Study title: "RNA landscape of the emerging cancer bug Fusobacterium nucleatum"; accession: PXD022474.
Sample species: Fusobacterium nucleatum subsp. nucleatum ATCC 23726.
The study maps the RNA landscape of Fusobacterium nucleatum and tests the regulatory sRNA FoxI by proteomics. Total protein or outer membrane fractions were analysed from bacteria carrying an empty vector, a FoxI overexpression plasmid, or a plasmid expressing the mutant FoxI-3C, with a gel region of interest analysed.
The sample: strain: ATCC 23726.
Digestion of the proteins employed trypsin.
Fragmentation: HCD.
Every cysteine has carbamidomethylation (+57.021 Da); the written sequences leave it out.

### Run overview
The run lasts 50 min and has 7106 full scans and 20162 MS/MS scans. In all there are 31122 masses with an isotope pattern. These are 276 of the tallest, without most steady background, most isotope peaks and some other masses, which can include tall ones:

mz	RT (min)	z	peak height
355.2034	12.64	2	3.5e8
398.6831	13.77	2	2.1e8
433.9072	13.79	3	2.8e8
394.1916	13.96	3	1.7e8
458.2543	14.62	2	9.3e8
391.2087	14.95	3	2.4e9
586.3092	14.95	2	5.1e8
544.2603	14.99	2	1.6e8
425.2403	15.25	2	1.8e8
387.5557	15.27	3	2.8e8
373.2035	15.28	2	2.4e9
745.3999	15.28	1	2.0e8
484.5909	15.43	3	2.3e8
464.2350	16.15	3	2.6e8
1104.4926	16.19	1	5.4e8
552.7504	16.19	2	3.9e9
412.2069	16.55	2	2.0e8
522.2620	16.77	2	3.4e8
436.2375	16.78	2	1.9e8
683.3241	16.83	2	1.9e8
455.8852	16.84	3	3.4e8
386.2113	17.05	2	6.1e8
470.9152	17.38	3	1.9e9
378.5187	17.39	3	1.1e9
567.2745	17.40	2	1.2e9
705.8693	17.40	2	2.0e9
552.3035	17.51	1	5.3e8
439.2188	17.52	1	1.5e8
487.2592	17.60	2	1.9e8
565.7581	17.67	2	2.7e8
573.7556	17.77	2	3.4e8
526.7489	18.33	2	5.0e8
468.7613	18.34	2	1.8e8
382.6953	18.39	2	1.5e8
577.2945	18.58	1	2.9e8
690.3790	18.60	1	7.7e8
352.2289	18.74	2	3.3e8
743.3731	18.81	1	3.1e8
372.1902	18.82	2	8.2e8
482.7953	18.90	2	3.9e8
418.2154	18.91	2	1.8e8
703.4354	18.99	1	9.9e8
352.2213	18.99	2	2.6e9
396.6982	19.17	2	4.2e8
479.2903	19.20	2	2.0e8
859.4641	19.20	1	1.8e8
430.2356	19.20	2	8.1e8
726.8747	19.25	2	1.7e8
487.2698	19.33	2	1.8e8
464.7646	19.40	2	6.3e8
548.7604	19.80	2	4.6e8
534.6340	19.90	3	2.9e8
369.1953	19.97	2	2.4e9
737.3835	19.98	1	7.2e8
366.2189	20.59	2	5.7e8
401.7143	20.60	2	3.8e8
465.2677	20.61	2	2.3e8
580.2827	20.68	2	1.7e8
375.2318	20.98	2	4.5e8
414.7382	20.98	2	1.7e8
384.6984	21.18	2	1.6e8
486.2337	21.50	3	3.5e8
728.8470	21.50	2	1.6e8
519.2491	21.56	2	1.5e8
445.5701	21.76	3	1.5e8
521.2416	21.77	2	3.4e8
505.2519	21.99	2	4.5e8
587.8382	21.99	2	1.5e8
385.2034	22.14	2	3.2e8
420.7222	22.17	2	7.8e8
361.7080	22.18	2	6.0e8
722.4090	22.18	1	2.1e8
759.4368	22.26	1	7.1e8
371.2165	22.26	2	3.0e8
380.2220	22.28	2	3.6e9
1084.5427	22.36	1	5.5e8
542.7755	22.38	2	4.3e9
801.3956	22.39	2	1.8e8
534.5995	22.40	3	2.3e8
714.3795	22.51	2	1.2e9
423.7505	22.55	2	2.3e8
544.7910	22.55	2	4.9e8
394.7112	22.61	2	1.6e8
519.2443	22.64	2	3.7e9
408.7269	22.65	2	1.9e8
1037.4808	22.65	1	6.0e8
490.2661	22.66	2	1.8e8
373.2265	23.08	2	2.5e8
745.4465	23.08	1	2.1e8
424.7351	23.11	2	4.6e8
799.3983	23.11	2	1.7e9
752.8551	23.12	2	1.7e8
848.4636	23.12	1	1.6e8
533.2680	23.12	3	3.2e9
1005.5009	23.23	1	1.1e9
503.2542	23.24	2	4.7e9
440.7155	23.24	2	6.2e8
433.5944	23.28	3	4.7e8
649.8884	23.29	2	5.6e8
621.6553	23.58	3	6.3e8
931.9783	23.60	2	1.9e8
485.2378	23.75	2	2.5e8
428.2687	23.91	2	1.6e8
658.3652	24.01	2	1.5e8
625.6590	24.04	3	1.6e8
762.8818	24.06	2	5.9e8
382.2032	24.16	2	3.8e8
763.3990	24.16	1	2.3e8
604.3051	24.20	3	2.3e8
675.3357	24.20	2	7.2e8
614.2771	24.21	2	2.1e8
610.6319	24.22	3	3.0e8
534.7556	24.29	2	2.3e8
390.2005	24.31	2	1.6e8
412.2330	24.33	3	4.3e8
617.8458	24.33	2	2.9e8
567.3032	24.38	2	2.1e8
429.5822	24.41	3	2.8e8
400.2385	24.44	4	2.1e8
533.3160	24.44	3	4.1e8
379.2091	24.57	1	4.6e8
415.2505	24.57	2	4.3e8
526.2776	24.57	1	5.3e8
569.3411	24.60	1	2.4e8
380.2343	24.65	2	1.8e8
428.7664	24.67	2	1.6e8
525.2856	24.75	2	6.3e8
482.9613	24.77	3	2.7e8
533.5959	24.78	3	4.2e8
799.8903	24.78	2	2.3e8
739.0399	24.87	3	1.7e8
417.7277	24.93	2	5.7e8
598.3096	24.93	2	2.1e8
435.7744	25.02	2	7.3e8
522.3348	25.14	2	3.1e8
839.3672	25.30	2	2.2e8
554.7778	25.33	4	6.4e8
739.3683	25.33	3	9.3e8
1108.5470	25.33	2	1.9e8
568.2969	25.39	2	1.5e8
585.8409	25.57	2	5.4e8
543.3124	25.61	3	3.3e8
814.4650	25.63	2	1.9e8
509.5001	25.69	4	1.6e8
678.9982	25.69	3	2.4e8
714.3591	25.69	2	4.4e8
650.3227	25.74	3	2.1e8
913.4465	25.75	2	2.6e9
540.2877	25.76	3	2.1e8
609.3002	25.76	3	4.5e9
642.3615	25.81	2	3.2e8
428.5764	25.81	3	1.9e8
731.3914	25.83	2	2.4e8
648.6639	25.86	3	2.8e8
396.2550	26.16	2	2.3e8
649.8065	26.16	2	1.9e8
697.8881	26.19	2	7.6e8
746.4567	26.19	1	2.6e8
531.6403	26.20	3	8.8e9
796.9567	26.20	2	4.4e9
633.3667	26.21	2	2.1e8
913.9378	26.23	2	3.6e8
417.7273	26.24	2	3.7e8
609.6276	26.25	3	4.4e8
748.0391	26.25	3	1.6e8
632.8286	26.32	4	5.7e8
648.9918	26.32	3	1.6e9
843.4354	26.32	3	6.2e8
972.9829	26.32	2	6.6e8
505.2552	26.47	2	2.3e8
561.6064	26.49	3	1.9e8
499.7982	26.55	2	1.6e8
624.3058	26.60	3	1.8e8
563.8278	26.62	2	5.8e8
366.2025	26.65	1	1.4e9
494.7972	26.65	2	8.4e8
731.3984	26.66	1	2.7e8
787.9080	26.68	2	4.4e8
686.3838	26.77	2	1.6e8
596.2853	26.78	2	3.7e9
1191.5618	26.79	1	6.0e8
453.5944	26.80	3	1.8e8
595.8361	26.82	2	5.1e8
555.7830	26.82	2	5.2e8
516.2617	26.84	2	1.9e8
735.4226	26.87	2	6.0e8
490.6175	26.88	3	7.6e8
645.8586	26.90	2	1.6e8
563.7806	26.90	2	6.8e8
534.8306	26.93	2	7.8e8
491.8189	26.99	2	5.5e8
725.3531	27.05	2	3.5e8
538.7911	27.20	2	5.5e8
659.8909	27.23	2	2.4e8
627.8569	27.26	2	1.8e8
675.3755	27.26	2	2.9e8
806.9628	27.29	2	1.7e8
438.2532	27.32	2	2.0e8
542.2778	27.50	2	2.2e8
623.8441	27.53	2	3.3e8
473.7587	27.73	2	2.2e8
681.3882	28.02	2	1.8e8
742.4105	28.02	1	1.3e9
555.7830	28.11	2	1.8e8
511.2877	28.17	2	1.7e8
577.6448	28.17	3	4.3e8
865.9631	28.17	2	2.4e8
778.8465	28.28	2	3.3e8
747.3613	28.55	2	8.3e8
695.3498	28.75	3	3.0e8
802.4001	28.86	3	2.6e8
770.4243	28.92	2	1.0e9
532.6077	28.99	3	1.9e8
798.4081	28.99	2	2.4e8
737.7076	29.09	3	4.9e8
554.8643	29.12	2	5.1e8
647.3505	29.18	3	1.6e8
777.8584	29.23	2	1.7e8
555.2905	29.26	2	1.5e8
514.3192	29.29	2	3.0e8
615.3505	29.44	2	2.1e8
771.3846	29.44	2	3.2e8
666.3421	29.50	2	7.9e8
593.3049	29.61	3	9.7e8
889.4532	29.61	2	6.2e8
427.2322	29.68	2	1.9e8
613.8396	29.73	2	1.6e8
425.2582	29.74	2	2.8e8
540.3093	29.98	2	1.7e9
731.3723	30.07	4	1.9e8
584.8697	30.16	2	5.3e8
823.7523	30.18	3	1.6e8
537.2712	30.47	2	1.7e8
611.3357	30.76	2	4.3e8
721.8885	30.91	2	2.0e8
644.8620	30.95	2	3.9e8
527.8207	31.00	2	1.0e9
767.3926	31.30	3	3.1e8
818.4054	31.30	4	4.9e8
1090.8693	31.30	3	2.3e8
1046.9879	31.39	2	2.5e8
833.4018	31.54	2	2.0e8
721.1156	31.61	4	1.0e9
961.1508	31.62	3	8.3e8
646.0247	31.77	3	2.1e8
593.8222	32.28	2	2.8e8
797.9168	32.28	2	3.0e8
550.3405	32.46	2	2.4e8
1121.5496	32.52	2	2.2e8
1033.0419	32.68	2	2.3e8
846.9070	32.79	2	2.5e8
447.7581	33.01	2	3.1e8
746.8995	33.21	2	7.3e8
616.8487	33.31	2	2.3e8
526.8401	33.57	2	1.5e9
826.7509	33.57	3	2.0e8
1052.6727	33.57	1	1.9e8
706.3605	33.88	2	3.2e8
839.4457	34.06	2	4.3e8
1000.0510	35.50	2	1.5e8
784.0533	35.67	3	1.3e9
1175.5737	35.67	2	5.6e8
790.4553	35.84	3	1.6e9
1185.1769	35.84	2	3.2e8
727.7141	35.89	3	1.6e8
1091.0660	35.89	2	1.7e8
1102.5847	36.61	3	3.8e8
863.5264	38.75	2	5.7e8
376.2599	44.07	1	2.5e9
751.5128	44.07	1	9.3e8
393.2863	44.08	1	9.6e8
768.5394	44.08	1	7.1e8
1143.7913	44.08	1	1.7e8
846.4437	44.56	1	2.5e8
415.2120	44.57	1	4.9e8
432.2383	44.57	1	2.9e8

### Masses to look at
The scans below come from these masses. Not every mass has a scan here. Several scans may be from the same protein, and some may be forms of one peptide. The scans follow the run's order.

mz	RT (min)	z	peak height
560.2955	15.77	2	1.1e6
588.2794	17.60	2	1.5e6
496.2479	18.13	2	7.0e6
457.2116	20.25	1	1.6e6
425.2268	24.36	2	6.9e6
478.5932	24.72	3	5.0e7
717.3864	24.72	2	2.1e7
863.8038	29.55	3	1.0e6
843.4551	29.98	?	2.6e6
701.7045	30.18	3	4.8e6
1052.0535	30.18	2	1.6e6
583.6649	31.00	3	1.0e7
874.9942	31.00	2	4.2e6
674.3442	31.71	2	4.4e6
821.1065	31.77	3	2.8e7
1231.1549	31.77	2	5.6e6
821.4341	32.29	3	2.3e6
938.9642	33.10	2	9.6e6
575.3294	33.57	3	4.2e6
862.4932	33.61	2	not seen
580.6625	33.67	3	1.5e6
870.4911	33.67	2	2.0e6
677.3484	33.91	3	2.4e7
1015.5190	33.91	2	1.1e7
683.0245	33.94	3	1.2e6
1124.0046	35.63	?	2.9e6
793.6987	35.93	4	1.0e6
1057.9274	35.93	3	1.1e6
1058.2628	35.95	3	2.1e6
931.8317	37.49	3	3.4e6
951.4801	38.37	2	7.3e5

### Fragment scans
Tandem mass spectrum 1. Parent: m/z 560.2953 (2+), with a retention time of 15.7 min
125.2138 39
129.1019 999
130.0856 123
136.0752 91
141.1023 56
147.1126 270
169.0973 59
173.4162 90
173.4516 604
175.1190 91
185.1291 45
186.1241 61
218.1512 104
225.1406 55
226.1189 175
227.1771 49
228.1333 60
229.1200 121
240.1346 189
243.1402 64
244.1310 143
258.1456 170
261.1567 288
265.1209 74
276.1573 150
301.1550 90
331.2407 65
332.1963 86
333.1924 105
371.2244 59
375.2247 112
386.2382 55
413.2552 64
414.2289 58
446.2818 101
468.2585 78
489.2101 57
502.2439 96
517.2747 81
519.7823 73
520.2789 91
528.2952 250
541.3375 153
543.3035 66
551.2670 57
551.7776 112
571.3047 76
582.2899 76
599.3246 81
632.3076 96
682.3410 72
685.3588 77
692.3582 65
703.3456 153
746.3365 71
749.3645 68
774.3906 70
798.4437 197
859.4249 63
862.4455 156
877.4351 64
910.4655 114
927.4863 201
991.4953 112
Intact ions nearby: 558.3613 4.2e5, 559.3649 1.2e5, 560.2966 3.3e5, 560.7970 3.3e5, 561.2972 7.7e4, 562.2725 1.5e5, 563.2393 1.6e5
First choice: KELNNM[Oxidation]INK (99%)
Protein: DNA polymerase III, beta subunit (dnaN, D5RAM5)
Labelled peaks: 129.1019 = y1-H2O+, 261.1567 = y2+, 147.1126 = y1+, 528.2952 = p-CH4SO++, 927.4863 = y8-CH4SO+, 798.4437 = y7-CH4SO+, 240.1346 = b2-H2O+, 258.1456 = b2+, 862.4455 = y7+, 244.1310 = y2-NH3+, 130.0856 = y1-NH3+, 991.4953 = y8+, 551.7776 = p-NH3++, 599.3246 = b5+, 582.2899 = b5-NH3+, 746.3365 = b6+, 749.3645 = y6+, 243.1402 = b4++, 859.4249 = b7+, 371.2244 = b3+, 489.2101 = int LNNM[Oxidation]

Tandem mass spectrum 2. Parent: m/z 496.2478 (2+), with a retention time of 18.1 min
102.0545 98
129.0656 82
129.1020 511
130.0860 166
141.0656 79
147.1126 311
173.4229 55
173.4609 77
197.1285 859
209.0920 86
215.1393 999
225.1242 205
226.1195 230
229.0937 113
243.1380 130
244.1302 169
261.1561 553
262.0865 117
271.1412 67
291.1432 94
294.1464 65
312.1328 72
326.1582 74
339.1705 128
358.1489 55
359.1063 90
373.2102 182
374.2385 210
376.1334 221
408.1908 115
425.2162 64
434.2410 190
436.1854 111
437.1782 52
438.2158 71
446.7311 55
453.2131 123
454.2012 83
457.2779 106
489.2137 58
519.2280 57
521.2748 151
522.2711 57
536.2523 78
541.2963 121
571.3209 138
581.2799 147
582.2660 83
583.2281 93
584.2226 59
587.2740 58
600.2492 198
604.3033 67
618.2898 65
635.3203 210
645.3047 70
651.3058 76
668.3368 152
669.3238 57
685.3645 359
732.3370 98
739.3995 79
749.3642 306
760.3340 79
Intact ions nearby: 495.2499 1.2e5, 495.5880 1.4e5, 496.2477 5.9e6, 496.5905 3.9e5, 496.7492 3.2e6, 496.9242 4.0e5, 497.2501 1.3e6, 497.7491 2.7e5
Compared with scan 1, the neutral mass is about 128.10 Da lighter. Shared peaks include scan 1's y1+, y2+ and y6+.
First choice: ELNNM[Oxidation]INK (99%)
Protein: DNA polymerase III, beta subunit (dnaN, D5RAM5)
Labelled peaks: 215.1393 = a2+, 261.1561 = y2+, 129.1020 = y1-H2O+, 685.3645 = y6-CH4SO+, 147.1126 = y1+, 749.3642 = y6+, 635.3203 = y5+, 374.2385 = y3+, 225.1242 = b2-H2O+, 600.2492 = b5-H2O+, 244.1302 = y2-NH3+, 130.0860 = y1-NH3+, 521.2748 = y4+, 571.3209 = y5-CH4SO+, 243.1380 = b2+, 339.1705 = b3-H2O+, 453.2131 = b4-H2O+, 262.0865 = int NM[Oxidation], 229.0937 = int NN, 457.2779 = y4-CH4SO+, 102.0545 = a1+, 732.3370 = y6-NH3+, 454.2012 = b4-NH3+, 618.2898 = y5-NH3+, 489.2137 = int LNNM[Oxidation]

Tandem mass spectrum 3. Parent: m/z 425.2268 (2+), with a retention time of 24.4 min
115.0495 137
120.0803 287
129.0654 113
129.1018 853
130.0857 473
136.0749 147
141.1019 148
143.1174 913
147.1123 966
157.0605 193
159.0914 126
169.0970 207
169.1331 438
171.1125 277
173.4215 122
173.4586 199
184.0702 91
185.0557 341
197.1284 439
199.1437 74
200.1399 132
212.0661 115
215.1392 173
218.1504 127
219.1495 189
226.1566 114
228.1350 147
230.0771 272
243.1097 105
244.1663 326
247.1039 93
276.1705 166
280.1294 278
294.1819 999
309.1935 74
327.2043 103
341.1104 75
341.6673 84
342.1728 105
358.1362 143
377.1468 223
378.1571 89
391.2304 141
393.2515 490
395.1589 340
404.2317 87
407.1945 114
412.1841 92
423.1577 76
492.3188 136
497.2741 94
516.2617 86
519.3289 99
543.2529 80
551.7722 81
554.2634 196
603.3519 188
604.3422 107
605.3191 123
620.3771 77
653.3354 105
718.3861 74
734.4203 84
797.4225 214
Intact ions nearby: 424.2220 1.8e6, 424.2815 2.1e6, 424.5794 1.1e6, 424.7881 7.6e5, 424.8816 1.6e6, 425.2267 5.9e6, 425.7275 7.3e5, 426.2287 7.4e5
First choice: N[Deamidated]NQVVFK (80%); NN[Deamidated]QVVFK (15%)
Same sequence; the site is what is uncertain.
Protein: DNA polymerase III, beta subunit (dnaN, D5RAM5)
Labelled peaks for the leading candidate: 294.1819 = y2+, 147.1123 = y1+, 129.1018 = y1-H2O+, 393.2515 = y3+, 130.0857 = y1-NH3+, 120.0803 = imm F, 230.0771 = b2+, 603.3519 = y5-NH3+, 276.1705 = y2-H2O+, 358.1362 = b3+, 492.3188 = y4+, 212.0661 = b2-H2O+, 327.2043 = int QVV, 734.4203 = y6+, 620.3771 = y5+, 341.1104 = b3-NH3+

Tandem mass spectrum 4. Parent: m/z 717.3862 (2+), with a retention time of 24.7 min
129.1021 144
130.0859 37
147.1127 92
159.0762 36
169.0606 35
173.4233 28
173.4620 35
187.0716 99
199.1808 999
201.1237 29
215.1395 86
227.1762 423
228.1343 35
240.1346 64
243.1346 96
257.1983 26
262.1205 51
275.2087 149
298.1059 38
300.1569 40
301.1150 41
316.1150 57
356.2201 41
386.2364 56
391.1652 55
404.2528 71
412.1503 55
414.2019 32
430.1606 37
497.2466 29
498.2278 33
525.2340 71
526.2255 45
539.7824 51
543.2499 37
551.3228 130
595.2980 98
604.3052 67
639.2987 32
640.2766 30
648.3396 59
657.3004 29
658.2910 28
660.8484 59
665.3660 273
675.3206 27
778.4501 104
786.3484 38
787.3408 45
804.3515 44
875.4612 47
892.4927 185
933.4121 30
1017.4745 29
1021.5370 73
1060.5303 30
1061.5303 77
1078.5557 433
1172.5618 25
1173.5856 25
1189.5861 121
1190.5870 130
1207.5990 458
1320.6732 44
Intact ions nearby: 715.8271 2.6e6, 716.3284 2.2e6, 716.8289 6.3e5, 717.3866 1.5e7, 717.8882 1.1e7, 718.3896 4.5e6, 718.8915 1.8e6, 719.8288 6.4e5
First choice: LLEGENINFEKK (99%)
Protein: DNA polymerase III, beta subunit (dnaN, D5RAM5)
Labelled peaks: 199.1808 = a2+, 1207.5990 = y10+, 1078.5557 = y9+, 227.1762 = b2+, 665.3660 = y5+, 892.4927 = y7+, 275.2087 = y2+, 129.1021 = y1-H2O+, 551.3228 = y4+, 1190.5870 = y10-NH3+, 1189.5861 = y10-H2O+, 778.4501 = y6+, 187.0716 = int EG, 595.2980 = y10-H2O++, 243.1346 = int LE, 147.1127 = y1+, 215.1395 = int LE-CO, 1061.5303 = y9-NH3+, 1021.5370 = y8+, 404.2528 = y3+, 604.3052 = y10++, 660.8484 = y11++, 648.3396 = y5-NH3+, 316.1150 = int EGE, 391.1652 = int NFE, 262.1205 = int NF, 539.7824 = y9++, 875.4612 = y7-NH3+, 1320.6732 = y11+, 301.1150 = int GEN, 356.2201 = b3+, 300.1569 = int LEG, 298.1059 = int EGE-H2O, 430.1606 = int EGEN, 130.0859 = y1-NH3+, 159.0762 = int EG-CO, 169.0606 = int EG-H2O, 228.1343 = int NI, 414.2019 = int GENI, 639.2987 = b6-NH3+, 257.1983 = y2-H2O+

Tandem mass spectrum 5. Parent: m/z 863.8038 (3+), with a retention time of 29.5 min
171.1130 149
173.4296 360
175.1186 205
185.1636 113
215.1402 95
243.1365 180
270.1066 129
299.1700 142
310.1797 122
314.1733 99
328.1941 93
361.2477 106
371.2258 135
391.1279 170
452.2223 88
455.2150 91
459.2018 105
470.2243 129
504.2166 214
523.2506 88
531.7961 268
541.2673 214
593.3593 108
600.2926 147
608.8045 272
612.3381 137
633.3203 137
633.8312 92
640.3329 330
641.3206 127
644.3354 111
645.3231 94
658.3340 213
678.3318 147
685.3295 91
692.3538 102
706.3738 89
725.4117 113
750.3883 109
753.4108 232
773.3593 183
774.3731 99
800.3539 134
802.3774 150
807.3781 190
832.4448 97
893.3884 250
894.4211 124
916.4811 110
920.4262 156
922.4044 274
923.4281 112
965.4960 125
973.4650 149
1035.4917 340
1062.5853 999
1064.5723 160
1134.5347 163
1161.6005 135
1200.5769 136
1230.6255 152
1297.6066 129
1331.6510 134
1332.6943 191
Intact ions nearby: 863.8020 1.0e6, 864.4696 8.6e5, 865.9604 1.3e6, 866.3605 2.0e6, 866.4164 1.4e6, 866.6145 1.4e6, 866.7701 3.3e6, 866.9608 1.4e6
First choice: KELNNM[Oxidation]INKDVLVPGDSIAVLYK (70%)
Protein: DNA polymerase III, beta subunit (dnaN, D5RAM5), if the peptide is right
Labelled peaks: 1062.5853 = y10+, 608.8045 = b10++, 531.7961 = y10++, 658.3340 = b11++, 243.1365 = b4++, 973.4650 = b8+, 600.2926 = b10-NH3++, 371.2258 = b3+, 270.1066 = int PGD, 470.2243 = int PGDSI, 310.1797 = y2+, 593.3593 = y5+, 832.4448 = b15-H2O++, 706.3738 = b12-NH3++

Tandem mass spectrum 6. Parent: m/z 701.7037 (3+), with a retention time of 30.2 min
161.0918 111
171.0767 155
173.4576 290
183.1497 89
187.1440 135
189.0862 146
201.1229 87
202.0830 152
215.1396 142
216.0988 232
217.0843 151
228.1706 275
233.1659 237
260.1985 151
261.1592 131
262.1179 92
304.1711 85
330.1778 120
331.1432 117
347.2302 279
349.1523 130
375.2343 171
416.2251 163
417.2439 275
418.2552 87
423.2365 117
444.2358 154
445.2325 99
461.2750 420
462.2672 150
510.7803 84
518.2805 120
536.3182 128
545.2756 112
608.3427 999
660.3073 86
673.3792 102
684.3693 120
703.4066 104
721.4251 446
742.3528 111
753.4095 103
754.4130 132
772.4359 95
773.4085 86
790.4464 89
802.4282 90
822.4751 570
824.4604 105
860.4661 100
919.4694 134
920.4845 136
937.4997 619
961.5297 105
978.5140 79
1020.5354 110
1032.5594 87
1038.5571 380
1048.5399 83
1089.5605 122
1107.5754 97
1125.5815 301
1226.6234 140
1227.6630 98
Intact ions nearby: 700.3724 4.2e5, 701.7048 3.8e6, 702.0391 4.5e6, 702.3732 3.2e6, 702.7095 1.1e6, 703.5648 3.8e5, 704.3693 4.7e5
First choice: VKFLTNSSTSTDTLFNSIK (99%)
Protein: DNA polymerase III, beta subunit (dnaN, D5RAM5)
Labelled peaks: 608.3427 = y5+, 937.4997 = y8+, 822.4751 = y7+, 721.4251 = y6+, 461.2750 = y4+, 1038.5571 = y9+, 1125.5815 = y10+, 347.2302 = y3+, 228.1706 = b2+, 233.1659 = int FL-CO, 216.0988 = int TN, 375.2343 = b3+, 171.0767 = int ST-H2O, 202.0830 = int NS, 217.0843 = int TD, 260.1985 = y2+, 189.0862 = int ST, 215.1396 = int LT, 1226.6234 = y11+, 920.4845 = y8-NH3+, 187.1440 = int LT-CO, 261.1592 = int FL, 349.1523 = int FNS, 331.1432 = int FNS-H2O, 161.0918 = int ST-CO, 1020.5354 = y9-H2O+, 703.4066 = b6+, 860.4661 = b8-NH3+, 1107.5754 = y10-H2O+, 772.4359 = b7-H2O+, 262.1179 = int FN, 790.4464 = b7+, 201.1229 = int SI, 773.4085 = b7-NH3+, 510.7803 = y9-H2O++, 1048.5399 = b10-NH3+, 978.5140 = b9+

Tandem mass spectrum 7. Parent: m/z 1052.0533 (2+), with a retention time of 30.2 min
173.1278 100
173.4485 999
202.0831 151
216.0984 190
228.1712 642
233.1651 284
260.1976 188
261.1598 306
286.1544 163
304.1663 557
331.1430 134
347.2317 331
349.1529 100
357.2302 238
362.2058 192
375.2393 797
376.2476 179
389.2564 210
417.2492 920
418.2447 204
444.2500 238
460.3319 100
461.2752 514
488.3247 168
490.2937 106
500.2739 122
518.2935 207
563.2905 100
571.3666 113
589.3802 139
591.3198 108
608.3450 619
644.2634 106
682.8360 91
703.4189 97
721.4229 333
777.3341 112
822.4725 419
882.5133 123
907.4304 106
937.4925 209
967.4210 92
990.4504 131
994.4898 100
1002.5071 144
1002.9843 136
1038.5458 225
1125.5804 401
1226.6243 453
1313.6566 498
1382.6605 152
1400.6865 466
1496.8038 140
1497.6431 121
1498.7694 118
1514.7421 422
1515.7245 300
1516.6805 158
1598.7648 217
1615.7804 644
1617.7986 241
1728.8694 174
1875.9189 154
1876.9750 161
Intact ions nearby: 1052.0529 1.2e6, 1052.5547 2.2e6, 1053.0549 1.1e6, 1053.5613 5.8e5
The same neutral mass as scan 6, at another charge and at about the same time. Recurring here: that scan's y4+, y5+, y6+, y7+, y8+, y9+, y10+ and y11+.
First choice: VKFLTNSSTSTDTLFNSIK (99%)
Protein: DNA polymerase III, beta subunit (dnaN, D5RAM5)
Labelled peaks: 375.2393 = b3+, 1615.7804 = y15+, 228.1712 = b2+, 608.3450 = y5+, 461.2752 = y4+, 1313.6566 = y12+, 1400.6865 = y13+, 1226.6243 = y11+, 1514.7421 = y14+, 822.4725 = y7+, 1125.5804 = y10+, 721.4229 = y6+, 347.2317 = y3+, 261.1598 = int FL, 233.1651 = int FL-CO, 357.2302 = b3-H2O+, 444.2500 = y4-NH3+, 1038.5458 = y9+, 1598.7648 = y15-NH3+, 389.2564 = int KFL, 937.4925 = y8+, 362.2058 = int FLT, 216.0984 = int TN, 260.1976 = y2+, 1728.8694 = y16+, 488.3247 = b4+, 1875.9189 = y17+, 1382.6605 = b13+, 202.0831 = int NS, 1002.5071 = y18++, 589.3802 = b5+, 331.1430 = int FNS-H2O, 571.3666 = b5-H2O+, 591.3198 = y5-NH3+, 460.3319 = a4+, 349.1529 = int FNS, 563.2905 = y10++, 703.4189 = b6+, 682.8360 = b13-H2O++

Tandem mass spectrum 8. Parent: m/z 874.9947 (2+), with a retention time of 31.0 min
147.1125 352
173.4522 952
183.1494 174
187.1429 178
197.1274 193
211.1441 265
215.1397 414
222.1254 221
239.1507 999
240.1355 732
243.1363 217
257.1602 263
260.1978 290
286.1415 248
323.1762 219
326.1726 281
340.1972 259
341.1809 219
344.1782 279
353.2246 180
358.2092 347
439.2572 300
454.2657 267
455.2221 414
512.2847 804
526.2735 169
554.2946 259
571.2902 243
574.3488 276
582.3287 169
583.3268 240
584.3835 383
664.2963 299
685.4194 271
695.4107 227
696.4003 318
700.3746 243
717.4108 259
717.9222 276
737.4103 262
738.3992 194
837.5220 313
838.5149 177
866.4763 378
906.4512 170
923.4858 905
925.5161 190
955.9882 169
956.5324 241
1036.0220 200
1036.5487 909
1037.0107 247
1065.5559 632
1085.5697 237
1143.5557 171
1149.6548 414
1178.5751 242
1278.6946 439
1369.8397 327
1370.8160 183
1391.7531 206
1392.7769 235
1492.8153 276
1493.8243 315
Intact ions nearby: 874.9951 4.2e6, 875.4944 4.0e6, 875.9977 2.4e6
First choice: QKTIEIIGEYSNILK (99%)
Protein: DNA polymerase III, beta subunit (dnaN, D5RAM5)
Labelled peaks: 239.1507 = b2-H2O+, 1036.5487 = y9+, 923.4858 = y8+, 240.1355 = b2-NH3+, 1278.6946 = y11+, 215.1397 = int TI, 1149.6548 = y10+, 866.4763 = y7+, 147.1125 = y1+, 358.2092 = b3+, 696.4003 = y12++, 1493.8243 = y13+ iso1, 260.1978 = y2+, 574.3488 = y5+, 1492.8153 = y13+, 454.2657 = b4-NH3+, 257.1602 = b2+, 737.4103 = y6+, 340.1972 = b3-H2O+, 695.4107 = b6-H2O+, 341.1809 = b3-NH3+, 1391.7531 = y12+, 738.3992 = y13-NH3++, 197.1274 = int TI-H2O, 187.1429 = int TI-CO, 906.4512 = y8-NH3+, 582.3287 = b5-H2O+

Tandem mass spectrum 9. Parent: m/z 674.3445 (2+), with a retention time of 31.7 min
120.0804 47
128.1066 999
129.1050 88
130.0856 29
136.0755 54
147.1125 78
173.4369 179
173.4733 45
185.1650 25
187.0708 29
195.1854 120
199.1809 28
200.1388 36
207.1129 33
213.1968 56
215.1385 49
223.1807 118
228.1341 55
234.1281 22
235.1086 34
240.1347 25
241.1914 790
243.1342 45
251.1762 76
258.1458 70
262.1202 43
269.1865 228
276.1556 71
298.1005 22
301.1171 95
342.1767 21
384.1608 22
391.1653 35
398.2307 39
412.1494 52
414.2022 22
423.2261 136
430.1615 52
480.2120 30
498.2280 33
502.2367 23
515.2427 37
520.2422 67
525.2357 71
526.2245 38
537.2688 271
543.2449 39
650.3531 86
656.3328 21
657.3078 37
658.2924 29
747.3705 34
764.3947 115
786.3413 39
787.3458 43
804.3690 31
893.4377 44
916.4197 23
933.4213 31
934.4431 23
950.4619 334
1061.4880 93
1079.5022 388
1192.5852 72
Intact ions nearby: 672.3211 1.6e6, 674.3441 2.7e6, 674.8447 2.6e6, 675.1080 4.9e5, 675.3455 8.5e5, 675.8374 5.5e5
First choice: [Acetyl]-LLEGENINFEK (80%)
Protein: DNA polymerase III, beta subunit (dnaN, D5RAM5), if the peptide is right
Labelled peaks: 128.1066 = a1+, 241.1914 = a2+, 1079.5022 = y9+, 950.4619 = y8+, 537.2688 = y4+, 269.1865 = b2+, 423.2261 = y3+, 764.3947 = y6+, 301.1171 = int GEN, 1061.4880 = y9-H2O+, 650.3531 = y5+, 147.1125 = y1+, 251.1762 = b2-H2O+, 1192.5852 = y10+, 276.1556 = y2+, 258.1458 = y2-H2O+, 520.2422 = y4-NH3+, 228.1341 = int NI, 215.1385 = int LE-CO, 120.0804 = imm F, 243.1342 = int LE, 893.4377 = y7+, 262.1202 = int NF, 398.2307 = b3+, 200.1388 = int NI-CO, 391.1653 = int NFE, 747.3705 = y6-NH3+, 130.0856 = y1-NH3+, 187.0708 = int EG, 414.2022 = int GENI, 342.1767 = int NIN

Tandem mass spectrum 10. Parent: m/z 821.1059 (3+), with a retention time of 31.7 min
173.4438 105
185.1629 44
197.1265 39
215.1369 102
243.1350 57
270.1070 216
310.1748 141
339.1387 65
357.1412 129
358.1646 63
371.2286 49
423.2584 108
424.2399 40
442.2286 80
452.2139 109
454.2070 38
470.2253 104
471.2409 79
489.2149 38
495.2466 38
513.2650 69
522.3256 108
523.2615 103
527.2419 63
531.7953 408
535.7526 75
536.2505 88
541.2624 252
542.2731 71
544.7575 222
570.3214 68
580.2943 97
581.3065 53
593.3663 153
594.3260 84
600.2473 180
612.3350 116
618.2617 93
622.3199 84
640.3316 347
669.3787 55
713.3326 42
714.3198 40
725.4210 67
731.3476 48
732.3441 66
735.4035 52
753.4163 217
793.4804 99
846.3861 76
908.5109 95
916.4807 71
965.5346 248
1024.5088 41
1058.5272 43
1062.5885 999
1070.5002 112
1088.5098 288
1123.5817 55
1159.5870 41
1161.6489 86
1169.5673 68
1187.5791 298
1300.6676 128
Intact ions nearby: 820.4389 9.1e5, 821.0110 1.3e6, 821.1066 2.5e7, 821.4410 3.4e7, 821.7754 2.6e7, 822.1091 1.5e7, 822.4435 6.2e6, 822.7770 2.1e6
First choice: ELNNM[Oxidation]INKDVLVPGDSIAVLYK (99%)
Protein: DNA polymerase III, beta subunit (dnaN, D5RAM5)
Labelled peaks: 1062.5885 = y10+, 531.7953 = y10++, 1187.5791 = b10+, 1088.5098 = b9+, 541.2624 = int PGDSIA, 965.5346 = y9+, 544.7575 = b9++, 270.1070 = int PGD, 600.2473 = b5-H2O+, 593.3663 = y5+, 310.1748 = y2+, 357.1412 = int PGDS, 1300.6676 = b11+, 1070.5002 = b9-H2O+, 423.2584 = y3+, 522.3256 = y4+, 470.2253 = int PGDSI, 215.1369 = a2+, 793.4804 = y7+, 908.5109 = y8+, 618.2617 = b5+, 536.2505 = b9-NH3++, 1161.6489 = y11+, 535.7526 = b9-H2O++, 1169.5673 = b10-H2O+, 243.1350 = b2+, 1123.5817 = b10-CH4SO+, 371.2286 = int SIAV, 731.3476 = b6+, 713.3326 = b6-H2O+, 1024.5088 = b9-CH4SO+, 1159.5870 = a10+, 714.3198 = b6-NH3+, 489.2149 = int LNNM[Oxidation]

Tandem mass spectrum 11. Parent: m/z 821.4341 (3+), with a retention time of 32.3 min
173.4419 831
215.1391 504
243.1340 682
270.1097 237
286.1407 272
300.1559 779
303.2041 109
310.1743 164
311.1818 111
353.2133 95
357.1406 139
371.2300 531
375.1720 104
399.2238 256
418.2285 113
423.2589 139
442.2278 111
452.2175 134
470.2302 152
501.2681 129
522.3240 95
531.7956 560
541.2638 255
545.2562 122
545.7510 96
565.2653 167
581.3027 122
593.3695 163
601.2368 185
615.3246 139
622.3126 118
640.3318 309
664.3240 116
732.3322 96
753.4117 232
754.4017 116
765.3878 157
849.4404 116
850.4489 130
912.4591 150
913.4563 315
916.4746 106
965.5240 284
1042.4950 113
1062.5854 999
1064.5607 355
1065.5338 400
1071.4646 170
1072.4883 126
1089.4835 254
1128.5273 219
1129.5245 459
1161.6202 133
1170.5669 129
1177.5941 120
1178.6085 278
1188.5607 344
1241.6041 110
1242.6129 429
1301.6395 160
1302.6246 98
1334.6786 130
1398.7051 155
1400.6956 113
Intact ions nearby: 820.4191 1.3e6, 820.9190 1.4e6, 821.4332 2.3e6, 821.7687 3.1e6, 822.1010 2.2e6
First choice: ELN[Deamidated]NM[Oxidation]INKDVLVPGDSIAVLYK (45%); ELNN[Deamidated]M[Oxidation]INKDVLVPGDSIAVLYK (45%); ELNNM[Oxidation]IN[Deamidated]KDVLVPGDSIAVLYK (5%)
Same sequence; the site is what is uncertain.
Protein: DNA polymerase III, beta subunit (dnaN, D5RAM5)
Labelled peaks for the leading candidate: 1062.5854 = y10+, 243.1340 = b2+, 531.7956 = y10++, 371.2300 = int SIAV, 215.1391 = a2+, 1188.5607 = b10+, 965.5240 = y9+, 541.2638 = int PGDSIA, 1089.4835 = b9+, 270.1097 = int PGD, 601.2368 = b5-H2O+, 1071.4646 = b9-H2O+, 310.1743 = y2+, 593.3695 = y5+, 1301.6395 = b11+, 423.2589 = y3+, 357.1406 = int PGDS, 1170.5669 = b10-H2O+, 545.2562 = b9++, 1400.6956 = b12+, 375.1720 = int NM[Oxidation]I, 732.3322 = b6+, 522.3240 = y4+

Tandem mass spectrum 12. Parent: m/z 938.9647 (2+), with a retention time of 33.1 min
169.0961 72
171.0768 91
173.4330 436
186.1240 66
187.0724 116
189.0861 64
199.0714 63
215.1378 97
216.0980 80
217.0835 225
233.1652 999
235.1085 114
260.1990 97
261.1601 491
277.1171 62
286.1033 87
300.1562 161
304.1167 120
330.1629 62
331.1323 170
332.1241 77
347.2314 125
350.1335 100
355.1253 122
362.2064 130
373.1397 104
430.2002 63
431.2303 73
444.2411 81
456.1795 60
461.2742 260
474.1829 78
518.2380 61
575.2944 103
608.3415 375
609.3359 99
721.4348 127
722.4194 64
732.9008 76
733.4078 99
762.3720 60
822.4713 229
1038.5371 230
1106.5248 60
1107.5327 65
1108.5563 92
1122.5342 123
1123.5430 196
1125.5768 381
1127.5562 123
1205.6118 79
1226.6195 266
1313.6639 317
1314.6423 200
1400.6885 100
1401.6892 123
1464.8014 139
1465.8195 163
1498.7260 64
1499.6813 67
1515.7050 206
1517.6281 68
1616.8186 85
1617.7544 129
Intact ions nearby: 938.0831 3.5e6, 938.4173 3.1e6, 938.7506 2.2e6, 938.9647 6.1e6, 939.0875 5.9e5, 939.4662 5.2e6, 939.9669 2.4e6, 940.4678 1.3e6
Compared with scan 6, this peptide measures about 226.17 Da lighter. The peaks in common include that scan's y3+, y4+, y5+, y6+, y7+, y9+, y10+ and y11+.
First choice: FLTN[Deamidated]SSTSTDTLFNSIK (95%)
Protein: DNA polymerase III, beta subunit (dnaN, D5RAM5)
Labelled peaks: 233.1652 = a2+, 261.1601 = b2+, 1125.5768 = y10+, 608.3415 = y5+, 1313.6639 = y12+, 1226.6195 = y11+, 461.2742 = y4+, 1038.5371 = y9+, 822.4713 = y7+, 217.0835 = int TN[Deamidated], 1515.7050 = y14+, 362.2064 = b3+, 1617.7544 = b15+, 721.4348 = y6+, 347.2314 = y3+, 1401.6892 = y13+ iso1, 304.1167 = int TN[Deamidated]S, 1400.6885 = y13+, 260.1990 = y2+, 215.1378 = int LT, 1108.5563 = y10-NH3+, 171.0768 = int ST-H2O, 286.1033 = int TN[Deamidated]S-H2O, 444.2411 = y4-NH3+, 189.0861 = int ST, 199.0714 = int TN[Deamidated]-H2O

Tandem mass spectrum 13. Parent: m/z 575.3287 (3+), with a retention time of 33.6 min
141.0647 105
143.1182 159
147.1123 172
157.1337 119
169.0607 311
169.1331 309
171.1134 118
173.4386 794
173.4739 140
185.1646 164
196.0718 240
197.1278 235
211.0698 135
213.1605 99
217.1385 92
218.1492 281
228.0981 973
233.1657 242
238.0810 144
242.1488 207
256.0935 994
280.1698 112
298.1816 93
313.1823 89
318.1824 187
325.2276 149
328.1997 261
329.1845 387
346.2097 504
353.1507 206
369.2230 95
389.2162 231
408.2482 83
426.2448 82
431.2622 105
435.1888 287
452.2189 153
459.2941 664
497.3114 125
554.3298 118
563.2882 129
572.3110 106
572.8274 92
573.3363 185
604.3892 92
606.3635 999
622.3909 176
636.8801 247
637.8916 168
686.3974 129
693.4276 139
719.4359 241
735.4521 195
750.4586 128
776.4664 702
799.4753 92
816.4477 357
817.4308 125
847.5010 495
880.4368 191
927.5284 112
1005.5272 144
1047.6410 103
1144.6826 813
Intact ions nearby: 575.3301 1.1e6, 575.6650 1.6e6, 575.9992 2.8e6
First choice: [Delta:H(2)C(2)]-DNPVKPSLAGLFIQAK (85%)
Protein: DNA polymerase III, beta subunit (dnaN, D5RAM5)
Labelled peaks: 606.3635 = y5+, 256.0935 = b2+, 228.0981 = a2+, 1144.6826 = y11+, 776.4664 = y7+, 459.2941 = y4+, 346.2097 = y3+, 847.5010 = y8+, 329.1845 = y3-NH3+, 169.1331 = int PV-CO, 435.1888 = b4-NH3+, 218.1492 = y2+, 328.1997 = y3-H2O+, 636.8801 = y12++, 719.4359 = y6+, 197.1278 = int PV, 389.2162 = int FIQ, 242.1488 = int IQ, 353.1507 = b3+, 318.1824 = int GLF, 622.3909 = int PVKPSL, 147.1123 = y1+, 143.1182 = int GL-CO, 452.2189 = b4+, 1005.5272 = b10+, 238.0810 = b2-H2O+, 563.2882 = b5-NH3+, 171.1134 = int GL

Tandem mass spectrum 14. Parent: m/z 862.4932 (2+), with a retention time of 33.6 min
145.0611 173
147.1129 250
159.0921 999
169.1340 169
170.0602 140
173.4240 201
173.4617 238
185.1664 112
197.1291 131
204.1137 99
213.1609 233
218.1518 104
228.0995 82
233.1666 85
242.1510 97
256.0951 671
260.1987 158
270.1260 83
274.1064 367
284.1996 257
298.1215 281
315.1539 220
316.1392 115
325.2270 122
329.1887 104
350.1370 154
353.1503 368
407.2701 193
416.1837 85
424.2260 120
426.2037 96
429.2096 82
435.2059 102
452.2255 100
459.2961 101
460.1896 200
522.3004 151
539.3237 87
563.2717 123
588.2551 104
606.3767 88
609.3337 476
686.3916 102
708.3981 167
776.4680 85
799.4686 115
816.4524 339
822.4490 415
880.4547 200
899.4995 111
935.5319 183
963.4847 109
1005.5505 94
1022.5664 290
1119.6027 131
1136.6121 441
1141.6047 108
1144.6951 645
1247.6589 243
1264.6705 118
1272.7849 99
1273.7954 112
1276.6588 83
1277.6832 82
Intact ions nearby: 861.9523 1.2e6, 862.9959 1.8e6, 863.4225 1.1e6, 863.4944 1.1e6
The same neutral mass as scan 13, at another charge and at about the same time. Shared peaks include that scan's b3+, b4+, y1+, y2+, y4+, y5+, y7+ and y11+.
First choice: [Delta:H(2)C(2)]-DNPVKPSLAGLFIQAK (85%)
Protein: DNA polymerase III, beta subunit (dnaN, D5RAM5)
Labelled peaks: 256.0951 = b2+, 1144.6951 = y11+, 353.1503 = b3+, 147.1129 = y1+, 1247.6589 = b12-H2O+, 563.2717 = b5-NH3+, 325.2270 = int PVK, 424.2260 = a4+, 1273.7954 = y12+ iso1, 218.1518 = y2+, 329.1887 = y3-NH3+, 459.2961 = y4+, 452.2255 = b4+, 1272.7849 = y12+, 242.1510 = int LAG, 1005.5505 = b10+, 606.3767 = y5+, 539.3237 = int PSLAGL, 776.4680 = y7+, 228.0995 = a2+

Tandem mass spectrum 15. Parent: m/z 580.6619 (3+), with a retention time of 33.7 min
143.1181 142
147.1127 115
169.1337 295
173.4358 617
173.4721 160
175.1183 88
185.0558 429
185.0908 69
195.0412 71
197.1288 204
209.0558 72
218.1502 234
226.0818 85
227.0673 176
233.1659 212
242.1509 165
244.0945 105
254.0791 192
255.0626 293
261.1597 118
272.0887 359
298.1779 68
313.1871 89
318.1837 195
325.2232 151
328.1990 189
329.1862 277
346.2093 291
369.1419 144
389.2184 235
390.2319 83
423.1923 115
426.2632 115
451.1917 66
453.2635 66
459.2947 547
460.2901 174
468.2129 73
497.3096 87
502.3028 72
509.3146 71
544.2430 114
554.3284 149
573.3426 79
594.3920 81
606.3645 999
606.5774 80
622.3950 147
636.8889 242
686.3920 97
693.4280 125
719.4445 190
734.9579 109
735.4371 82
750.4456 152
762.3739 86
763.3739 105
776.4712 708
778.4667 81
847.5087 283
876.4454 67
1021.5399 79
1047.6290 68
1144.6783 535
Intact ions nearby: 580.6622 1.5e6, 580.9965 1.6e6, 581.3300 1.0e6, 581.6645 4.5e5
Compared with scan 14, the neutral mass is about 15.99 Da heavier. Recurring here: that scan's y1+, y2+, y4+, y5+, y7+ and y11+. Shifted by that mass: that scan's b2+ to 272.0887, b3+ to 369.1419, b4+ to 468.2129, b10+ to 1021.5399.
First choice: [Acetyl]-DNPVKPSLAGLFIQAK (85%)
Protein: DNA polymerase III, beta subunit (dnaN, D5RAM5)
Labelled peaks: 606.3645 = y5+, 776.4712 = y7+, 459.2947 = y4+, 1144.6783 = y11+, 272.0887 = b2+, 169.1337 = int PV-CO, 255.0626 = b2-NH3+, 346.2093 = y3+, 847.5087 = y8+, 329.1862 = y3-NH3+, 636.8889 = y12++, 389.2184 = int FIQ, 218.1502 = y2+, 233.1659 = int LF-CO, 197.1288 = int PV, 318.1837 = int GLF, 254.0791 = b2-H2O+, 719.4445 = y6+, 328.1990 = y3-H2O+, 242.1509 = int IQ, 325.2232 = int PVK, 622.3950 = int PVKPSL, 369.1419 = b3+, 261.1597 = int LF, 147.1127 = y1+, 734.9579 = y14++, 763.3739 = b7-NH3+, 244.0945 = a2+, 313.1871 = int KPS, 762.3739 = b7-H2O+, 1021.5399 = b10+, 468.2129 = b4+, 502.3028 = int LFIQ, 509.3146 = int PVKPS, 1047.6290 = y10+, 298.1779 = int PSL, 876.4454 = b8-NH3+

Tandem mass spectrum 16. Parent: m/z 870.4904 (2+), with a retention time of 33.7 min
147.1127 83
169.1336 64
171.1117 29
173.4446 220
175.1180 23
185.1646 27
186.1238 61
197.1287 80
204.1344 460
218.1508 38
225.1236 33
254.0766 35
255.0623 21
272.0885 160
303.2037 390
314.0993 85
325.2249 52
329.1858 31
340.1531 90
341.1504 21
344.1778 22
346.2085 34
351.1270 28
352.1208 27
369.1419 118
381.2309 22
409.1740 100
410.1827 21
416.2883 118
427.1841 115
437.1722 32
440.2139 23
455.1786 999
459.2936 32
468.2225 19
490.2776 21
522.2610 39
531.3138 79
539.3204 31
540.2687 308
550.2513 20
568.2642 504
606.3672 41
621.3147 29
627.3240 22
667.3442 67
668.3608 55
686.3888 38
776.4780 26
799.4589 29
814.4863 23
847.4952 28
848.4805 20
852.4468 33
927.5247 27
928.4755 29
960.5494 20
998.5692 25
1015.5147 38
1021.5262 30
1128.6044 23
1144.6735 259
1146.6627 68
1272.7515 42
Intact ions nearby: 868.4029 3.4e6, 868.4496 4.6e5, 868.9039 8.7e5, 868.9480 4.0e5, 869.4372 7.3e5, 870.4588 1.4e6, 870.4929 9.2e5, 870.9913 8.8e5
Same neutral mass as scan 15, in a different charge state and at about the same time. Recurring here: that scan's y1+, y2+, y3+, y4+, y5+, y7+, y8+ and y11+.
First choice: [Acetyl]-DNPVKPSLAGLFIQAK (80%)
Protein: DNA polymerase III, beta subunit (dnaN, D5RAM5), if the peptide is right
Labelled peaks: 1144.6735 = y11+, 272.0885 = b2+, 369.1419 = b3+, 147.1127 = y1+, 1272.7515 = y12+, 606.3672 = y5+, 218.1508 = y2+, 254.0766 = b2-H2O+, 346.2085 = y3+, 459.2936 = y4+, 329.1858 = y3-NH3+, 1021.5262 = b10+, 847.4952 = y8+, 351.1270 = b3-H2O+, 352.1208 = b3-NH3+, 776.4780 = y7+, 341.1504 = a3+, 255.0623 = b2-NH3+

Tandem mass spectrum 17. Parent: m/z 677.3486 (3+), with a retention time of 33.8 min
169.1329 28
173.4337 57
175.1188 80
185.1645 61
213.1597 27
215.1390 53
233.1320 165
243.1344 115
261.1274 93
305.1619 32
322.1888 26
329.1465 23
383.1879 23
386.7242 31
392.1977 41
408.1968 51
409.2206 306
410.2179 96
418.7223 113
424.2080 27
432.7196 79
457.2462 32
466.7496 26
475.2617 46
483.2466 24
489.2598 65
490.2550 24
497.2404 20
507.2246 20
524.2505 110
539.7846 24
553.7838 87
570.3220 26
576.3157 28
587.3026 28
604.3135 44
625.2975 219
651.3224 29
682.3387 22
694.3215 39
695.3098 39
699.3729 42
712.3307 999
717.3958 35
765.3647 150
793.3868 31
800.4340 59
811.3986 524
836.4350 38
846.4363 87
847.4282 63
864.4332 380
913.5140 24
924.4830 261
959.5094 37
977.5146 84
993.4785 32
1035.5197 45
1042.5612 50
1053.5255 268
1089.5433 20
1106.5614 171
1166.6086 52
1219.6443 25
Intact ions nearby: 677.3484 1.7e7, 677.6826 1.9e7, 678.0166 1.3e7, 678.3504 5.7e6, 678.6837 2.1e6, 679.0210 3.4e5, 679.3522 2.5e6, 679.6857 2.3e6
First choice: M[Oxidation]IFKDNVLELVSTDSFR (99%)
Protein: DNA polymerase III, beta subunit (dnaN, D5RAM5)
Labelled peaks: 712.3307 = y6+, 811.3986 = y7+, 864.4332 = b7+, 409.2206 = y3+, 1053.5255 = y9+, 924.4830 = y8+, 625.2975 = y5+, 1106.5614 = b9+, 233.1320 = a2+, 765.3647 = b6+, 243.1344 = int LE, 524.2505 = y4+, 261.1274 = b2+, 553.7838 = b9++, 977.5146 = b8+, 175.1188 = y1+, 432.7196 = b7++, 489.2598 = b8++, 185.1645 = int VL-CO, 800.4340 = b7-CH4SO+, 215.1390 = int LE-CO, 1166.6086 = y10+, 408.1968 = b3+, 1042.5612 = b9-CH4SO+, 1035.5197 = y9-H2O+, 392.1977 = y3-NH3+, 694.3215 = y6-H2O+, 836.4350 = a7+, 959.5094 = b8-H2O+, 305.1619 = y2-NH3+, 457.2462 = int KDNV, 793.3868 = y7-H2O+, 651.3224 = b5+, 424.2080 = b7-NH3++, 213.1597 = int VL, 322.1888 = y2+, 1219.6443 = b10+, 913.5140 = b8-CH4SO+, 383.1879 = b6++, 329.1465 = int DNV, 1089.5433 = b9-NH3+, 507.2246 = y4-NH3+

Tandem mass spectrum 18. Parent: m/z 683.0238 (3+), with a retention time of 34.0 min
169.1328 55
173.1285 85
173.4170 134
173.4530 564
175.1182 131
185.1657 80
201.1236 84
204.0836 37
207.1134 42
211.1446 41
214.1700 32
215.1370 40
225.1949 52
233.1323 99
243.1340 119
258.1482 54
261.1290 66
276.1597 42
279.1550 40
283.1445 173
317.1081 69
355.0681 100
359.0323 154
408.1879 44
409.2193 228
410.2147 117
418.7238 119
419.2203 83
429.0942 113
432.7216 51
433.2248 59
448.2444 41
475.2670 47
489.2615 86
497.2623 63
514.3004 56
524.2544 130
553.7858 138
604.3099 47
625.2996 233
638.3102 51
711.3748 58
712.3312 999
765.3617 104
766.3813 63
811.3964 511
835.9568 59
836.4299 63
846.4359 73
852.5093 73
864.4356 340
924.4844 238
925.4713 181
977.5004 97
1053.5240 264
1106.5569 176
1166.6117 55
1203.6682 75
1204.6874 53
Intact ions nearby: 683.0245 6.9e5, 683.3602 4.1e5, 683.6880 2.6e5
First choice: M[Oxidation]IFKDNILELVSTDSFR via the M+3 peak (99%)
Protein: a variant or close relative of DNA polymerase III, beta subunit (dnaN, D5RAM5)
Labelled peaks: 712.3312 = y6+, 811.3964 = y7+, 1053.5240 = y9+, 924.4844 = y8+, 625.2996 = y5+, 409.2193 = y3+, 175.1182 = y1+, 524.2544 = y4+, 243.1340 = int LE, 765.3617 = b6+, 233.1323 = a2+, 261.1290 = b2+, 1166.6117 = y10+, 408.1879 = b3+

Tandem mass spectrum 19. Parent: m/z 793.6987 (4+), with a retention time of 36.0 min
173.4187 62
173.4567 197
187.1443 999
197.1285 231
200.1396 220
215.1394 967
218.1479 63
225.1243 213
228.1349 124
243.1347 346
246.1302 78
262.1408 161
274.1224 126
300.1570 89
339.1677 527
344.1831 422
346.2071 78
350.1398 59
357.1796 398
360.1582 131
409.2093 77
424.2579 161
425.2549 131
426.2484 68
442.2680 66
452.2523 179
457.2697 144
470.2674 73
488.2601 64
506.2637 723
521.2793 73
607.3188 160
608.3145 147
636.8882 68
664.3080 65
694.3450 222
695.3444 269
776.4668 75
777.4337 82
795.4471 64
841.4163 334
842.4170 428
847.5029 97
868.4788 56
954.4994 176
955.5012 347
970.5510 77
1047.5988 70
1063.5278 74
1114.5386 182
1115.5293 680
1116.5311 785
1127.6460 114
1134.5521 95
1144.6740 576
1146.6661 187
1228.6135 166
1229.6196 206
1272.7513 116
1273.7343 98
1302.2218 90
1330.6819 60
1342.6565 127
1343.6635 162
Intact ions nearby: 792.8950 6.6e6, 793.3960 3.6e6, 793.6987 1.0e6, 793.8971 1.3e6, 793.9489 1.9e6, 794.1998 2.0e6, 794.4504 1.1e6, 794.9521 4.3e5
Compared with scan 15, the neutral mass is about 1431.80 Da heavier. The peaks in common include scan 15's y2+, y3+, y7+, y8+, y11+ and y12++.
First choice: TIEIIGEYSNILKDNPVKPSLAGLFIQAK (90%)
Protein: DNA polymerase III, beta subunit (dnaN, D5RAM5)
Labelled peaks: 187.1443 = a2+, 215.1394 = b2+, 1144.6740 = y11+, 344.1831 = b3+, 197.1285 = b2-H2O+, 200.1396 = y2-H2O+, 424.2579 = y8++, 457.2697 = b4+, 1272.7513 = y12+, 1127.6460 = y11-NH3+, 847.5029 = y8+, 300.1570 = int IGE, 346.2071 = y3+, 776.4668 = y7+, 1047.5988 = y10+, 636.8882 = y12++, 442.2680 = y4-NH3+, 218.1479 = y2+
Another precursor seems to contribute: ELNICLFSTPFDK, 2+, precursor 792.39. Ions: 243.1347 = b2+, 262.1408 = y2+, 357.1796 = b3+, 409.2093 = y3+, 506.2637 = y4+, 694.3450 = y6+, 954.4994 = y8+

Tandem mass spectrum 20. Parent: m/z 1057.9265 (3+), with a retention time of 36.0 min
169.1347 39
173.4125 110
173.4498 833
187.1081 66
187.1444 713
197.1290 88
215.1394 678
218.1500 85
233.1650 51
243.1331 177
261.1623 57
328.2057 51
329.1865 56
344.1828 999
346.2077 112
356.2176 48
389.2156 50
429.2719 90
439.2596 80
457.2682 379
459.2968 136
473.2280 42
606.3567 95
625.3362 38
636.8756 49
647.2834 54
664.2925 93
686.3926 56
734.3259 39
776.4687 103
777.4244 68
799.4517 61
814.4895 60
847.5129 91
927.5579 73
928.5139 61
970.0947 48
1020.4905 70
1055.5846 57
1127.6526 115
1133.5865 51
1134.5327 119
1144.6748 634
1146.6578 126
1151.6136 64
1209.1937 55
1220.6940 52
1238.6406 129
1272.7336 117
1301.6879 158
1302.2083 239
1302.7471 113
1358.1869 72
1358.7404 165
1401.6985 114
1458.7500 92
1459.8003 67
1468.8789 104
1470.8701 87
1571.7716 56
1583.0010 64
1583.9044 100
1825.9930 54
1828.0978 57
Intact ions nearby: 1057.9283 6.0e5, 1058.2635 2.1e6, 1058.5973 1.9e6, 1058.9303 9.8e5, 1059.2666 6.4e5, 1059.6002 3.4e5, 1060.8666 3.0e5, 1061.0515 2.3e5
The same neutral mass as scan 19, in a different charge state and at about the same time. The peaks in common include scan 19's b3+, b4+, y2+, y3+, y7+, y8+, y11+ and y12++.
First choice: TIEIIGEYSNILKDNPVKPSLAGLFIQAK (90%)
Protein: DNA polymerase III, beta subunit (dnaN, D5RAM5)
Labelled peaks: 344.1828 = b3+, 187.1444 = a2+, 215.1394 = b2+, 1144.6748 = y11+, 457.2682 = b4+, 243.1331 = int IE, 459.2968 = y4+, 1127.6526 = y11-NH3+, 346.2077 = y3+, 1468.8789 = y14+, 776.4687 = y7+, 606.3567 = y5+, 847.5129 = y8+, 429.2719 = a4+, 197.1290 = b2-H2O+, 218.1500 = y2+, 439.2596 = b4-H2O+, 261.1623 = int LF, 329.1865 = y3-NH3+, 233.1650 = int LF-CO, 636.8756 = y12++, 356.2176 = int IEI

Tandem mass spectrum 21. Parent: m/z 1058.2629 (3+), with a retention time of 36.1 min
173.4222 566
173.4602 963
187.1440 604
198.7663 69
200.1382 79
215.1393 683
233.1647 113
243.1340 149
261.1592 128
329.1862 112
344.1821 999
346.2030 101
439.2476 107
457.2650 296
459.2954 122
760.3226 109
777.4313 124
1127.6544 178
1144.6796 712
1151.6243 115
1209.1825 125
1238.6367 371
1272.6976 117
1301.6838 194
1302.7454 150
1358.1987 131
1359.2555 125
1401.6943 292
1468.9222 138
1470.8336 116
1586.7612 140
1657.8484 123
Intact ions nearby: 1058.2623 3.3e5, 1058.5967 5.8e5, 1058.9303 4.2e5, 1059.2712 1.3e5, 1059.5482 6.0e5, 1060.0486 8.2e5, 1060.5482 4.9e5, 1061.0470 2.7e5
First choice: TIEIIGEYSNILKDNPVKPSLAGLFIQAK via the M+1 peak (50%); TIEIIGEYSN[Deamidated]ILKDNPVKPSLAGLFIQAK (5%)
The extra dalton could be deamidation or an isotope peak.
Protein: DNA polymerase III, beta subunit (dnaN, D5RAM5), if the peptide is right
Labelled peaks for the leading candidate: 344.1821 = b3+, 1144.6796 = y11+, 215.1393 = b2+, 187.1440 = a2+, 457.2650 = b4+, 1127.6544 = y11-NH3+, 243.1340 = int IE, 261.1592 = int LF, 459.2954 = y4+, 1470.8336 = y27-NH3++, 233.1647 = int LF-CO, 329.1862 = y3-NH3+, 439.2476 = b4-H2O+, 346.2030 = y3+, 200.1382 = y2-H2O+

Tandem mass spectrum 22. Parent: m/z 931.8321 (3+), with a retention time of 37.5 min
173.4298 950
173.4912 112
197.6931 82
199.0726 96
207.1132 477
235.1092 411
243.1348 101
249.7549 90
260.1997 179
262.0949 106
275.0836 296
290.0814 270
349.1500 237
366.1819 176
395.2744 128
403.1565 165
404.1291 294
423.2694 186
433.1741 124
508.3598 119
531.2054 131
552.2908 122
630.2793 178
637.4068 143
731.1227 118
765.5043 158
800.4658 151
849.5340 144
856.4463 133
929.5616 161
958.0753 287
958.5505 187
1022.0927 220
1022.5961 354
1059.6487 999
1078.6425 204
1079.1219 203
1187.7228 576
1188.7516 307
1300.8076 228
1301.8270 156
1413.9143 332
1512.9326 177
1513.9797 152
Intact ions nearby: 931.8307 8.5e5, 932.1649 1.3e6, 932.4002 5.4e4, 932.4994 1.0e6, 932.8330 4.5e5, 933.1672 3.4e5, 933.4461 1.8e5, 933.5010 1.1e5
First choice: YANCEIESEGQVLIKPALLLEYIK (90%)
Protein: DNA polymerase III, beta subunit (dnaN, D5RAM5)
Labelled peaks: 1059.6487 = y9+, 1187.7228 = y10+, 207.1132 = a2+, 235.1092 = b2+, 1022.5961 = y18++ iso1, 1413.9143 = y12+, 349.1500 = b3+, 1300.8076 = y11+, 1022.0927 = y18++, 1078.6425 = y19++, 260.1997 = y2+, 849.5340 = y15++

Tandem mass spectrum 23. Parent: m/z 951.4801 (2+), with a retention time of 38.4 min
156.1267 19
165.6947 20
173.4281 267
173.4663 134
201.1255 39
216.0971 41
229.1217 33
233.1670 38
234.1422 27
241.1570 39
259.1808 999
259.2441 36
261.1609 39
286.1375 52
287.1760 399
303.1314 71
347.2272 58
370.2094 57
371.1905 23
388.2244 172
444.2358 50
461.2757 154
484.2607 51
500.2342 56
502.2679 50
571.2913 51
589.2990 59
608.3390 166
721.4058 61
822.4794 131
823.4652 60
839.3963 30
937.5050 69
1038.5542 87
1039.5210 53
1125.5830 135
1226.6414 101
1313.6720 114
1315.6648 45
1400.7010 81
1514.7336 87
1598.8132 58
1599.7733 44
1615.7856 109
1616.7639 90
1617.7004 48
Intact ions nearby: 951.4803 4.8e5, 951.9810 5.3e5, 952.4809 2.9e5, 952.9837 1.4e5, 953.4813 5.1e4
Compared with scan 12, the neutral mass is about 25.03 Da heavier. Recurring here: that scan's y4+, y5+, y7+, y9+, y10+, y11+, y12+ and y13+.
First choice: [Delta:H(2)C(2)]-FLTNSSTSTDTLFNSIK (80%)
Protein: DNA polymerase III, beta subunit (dnaN, D5RAM5), if the peptide is right
Labelled peaks: 259.1808 = a2+, 287.1760 = b2+, 388.2244 = b3+, 608.3390 = y5+, 461.2757 = y4+, 1125.5830 = y10+, 822.4794 = y7+, 1313.6720 = y12+, 1615.7856 = y15+, 1226.6414 = y11+, 1038.5542 = y9+, 1514.7336 = y14+, 1400.7010 = y13+, 303.1314 = int TNS, 937.5050 = y8+, 589.2990 = b5+, 347.2272 = y3+, 370.2094 = b3-H2O+, 571.2913 = b5-H2O+, 484.2607 = b4-H2O+, 502.2679 = b4+, 216.0971 = int TN, 201.1255 = int SI, 261.1609 = int LF, 233.1670 = int LF-CO

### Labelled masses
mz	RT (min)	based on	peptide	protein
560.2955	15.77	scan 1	KELNNM[Oxidation]INK	dnaN
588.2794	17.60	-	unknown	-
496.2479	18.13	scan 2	ELNNM[Oxidation]INK	dnaN
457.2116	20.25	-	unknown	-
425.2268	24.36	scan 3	N[Deamidated]NQVVFK (site uncertain)	dnaN
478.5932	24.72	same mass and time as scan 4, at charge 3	LLEGENINFEKK	dnaN
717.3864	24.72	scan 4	LLEGENINFEKK	dnaN
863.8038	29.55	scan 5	KELNNM[Oxidation]INKDVLVPGDSIAVLYK (uncertain)	dnaN, if the peptide is right
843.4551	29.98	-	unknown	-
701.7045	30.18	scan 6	VKFLTNSSTSTDTLFNSIK	dnaN
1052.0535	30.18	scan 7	VKFLTNSSTSTDTLFNSIK	dnaN
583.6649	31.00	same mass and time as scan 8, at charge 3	QKTIEIIGEYSNILK	dnaN
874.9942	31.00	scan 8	QKTIEIIGEYSNILK	dnaN
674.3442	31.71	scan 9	[Acetyl]-LLEGENINFEK (uncertain)	dnaN, if the peptide is right
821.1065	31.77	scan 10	ELNNM[Oxidation]INKDVLVPGDSIAVLYK	dnaN
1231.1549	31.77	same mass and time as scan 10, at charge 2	ELNNM[Oxidation]INKDVLVPGDSIAVLYK	dnaN
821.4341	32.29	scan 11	ELN[Deamidated]NM[Oxidation]INKDVLVPGDSIAVLYK (site uncertain)	dnaN
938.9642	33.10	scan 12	FLTN[Deamidated]SSTSTDTLFNSIK	dnaN
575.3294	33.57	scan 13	[Delta:H(2)C(2)]-DNPVKPSLAGLFIQAK	dnaN
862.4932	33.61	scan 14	[Delta:H(2)C(2)]-DNPVKPSLAGLFIQAK	dnaN
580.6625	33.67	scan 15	[Acetyl]-DNPVKPSLAGLFIQAK	dnaN
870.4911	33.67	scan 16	[Acetyl]-DNPVKPSLAGLFIQAK (uncertain)	dnaN, if the peptide is right
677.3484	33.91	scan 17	M[Oxidation]IFKDNVLELVSTDSFR	dnaN
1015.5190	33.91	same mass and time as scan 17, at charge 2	M[Oxidation]IFKDNVLELVSTDSFR	dnaN
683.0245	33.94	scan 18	M[Oxidation]IFKDNILELVSTDSFR via the M+3 peak	a variant or close relative of dnaN
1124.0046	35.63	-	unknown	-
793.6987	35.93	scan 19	TIEIIGEYSNILKDNPVKPSLAGLFIQAK	dnaN
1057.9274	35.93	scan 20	TIEIIGEYSNILKDNPVKPSLAGLFIQAK	dnaN
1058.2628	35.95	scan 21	TIEIIGEYSNILKDNPVKPSLAGLFIQAK via the M+1 peak (uncertain)	dnaN, if the peptide is right
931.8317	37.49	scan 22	YANCEIESEGQVLIKPALLLEYIK	dnaN
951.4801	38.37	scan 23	[Delta:H(2)C(2)]-FLTNSSTSTDTLFNSIK (uncertain)	dnaN, if the peptide is right

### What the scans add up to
- Scans 1, 2, 3, 4, 6, 7, 8, 10, 11, 12, 13, 14, 15, 17, 18, 19, 20 and 22: 13 peptides of DNA polymerase III, beta subunit (dnaN, D5RAM5) or of its close relatives. Scans 5, 9, 16, 21 and 23 may belong here too.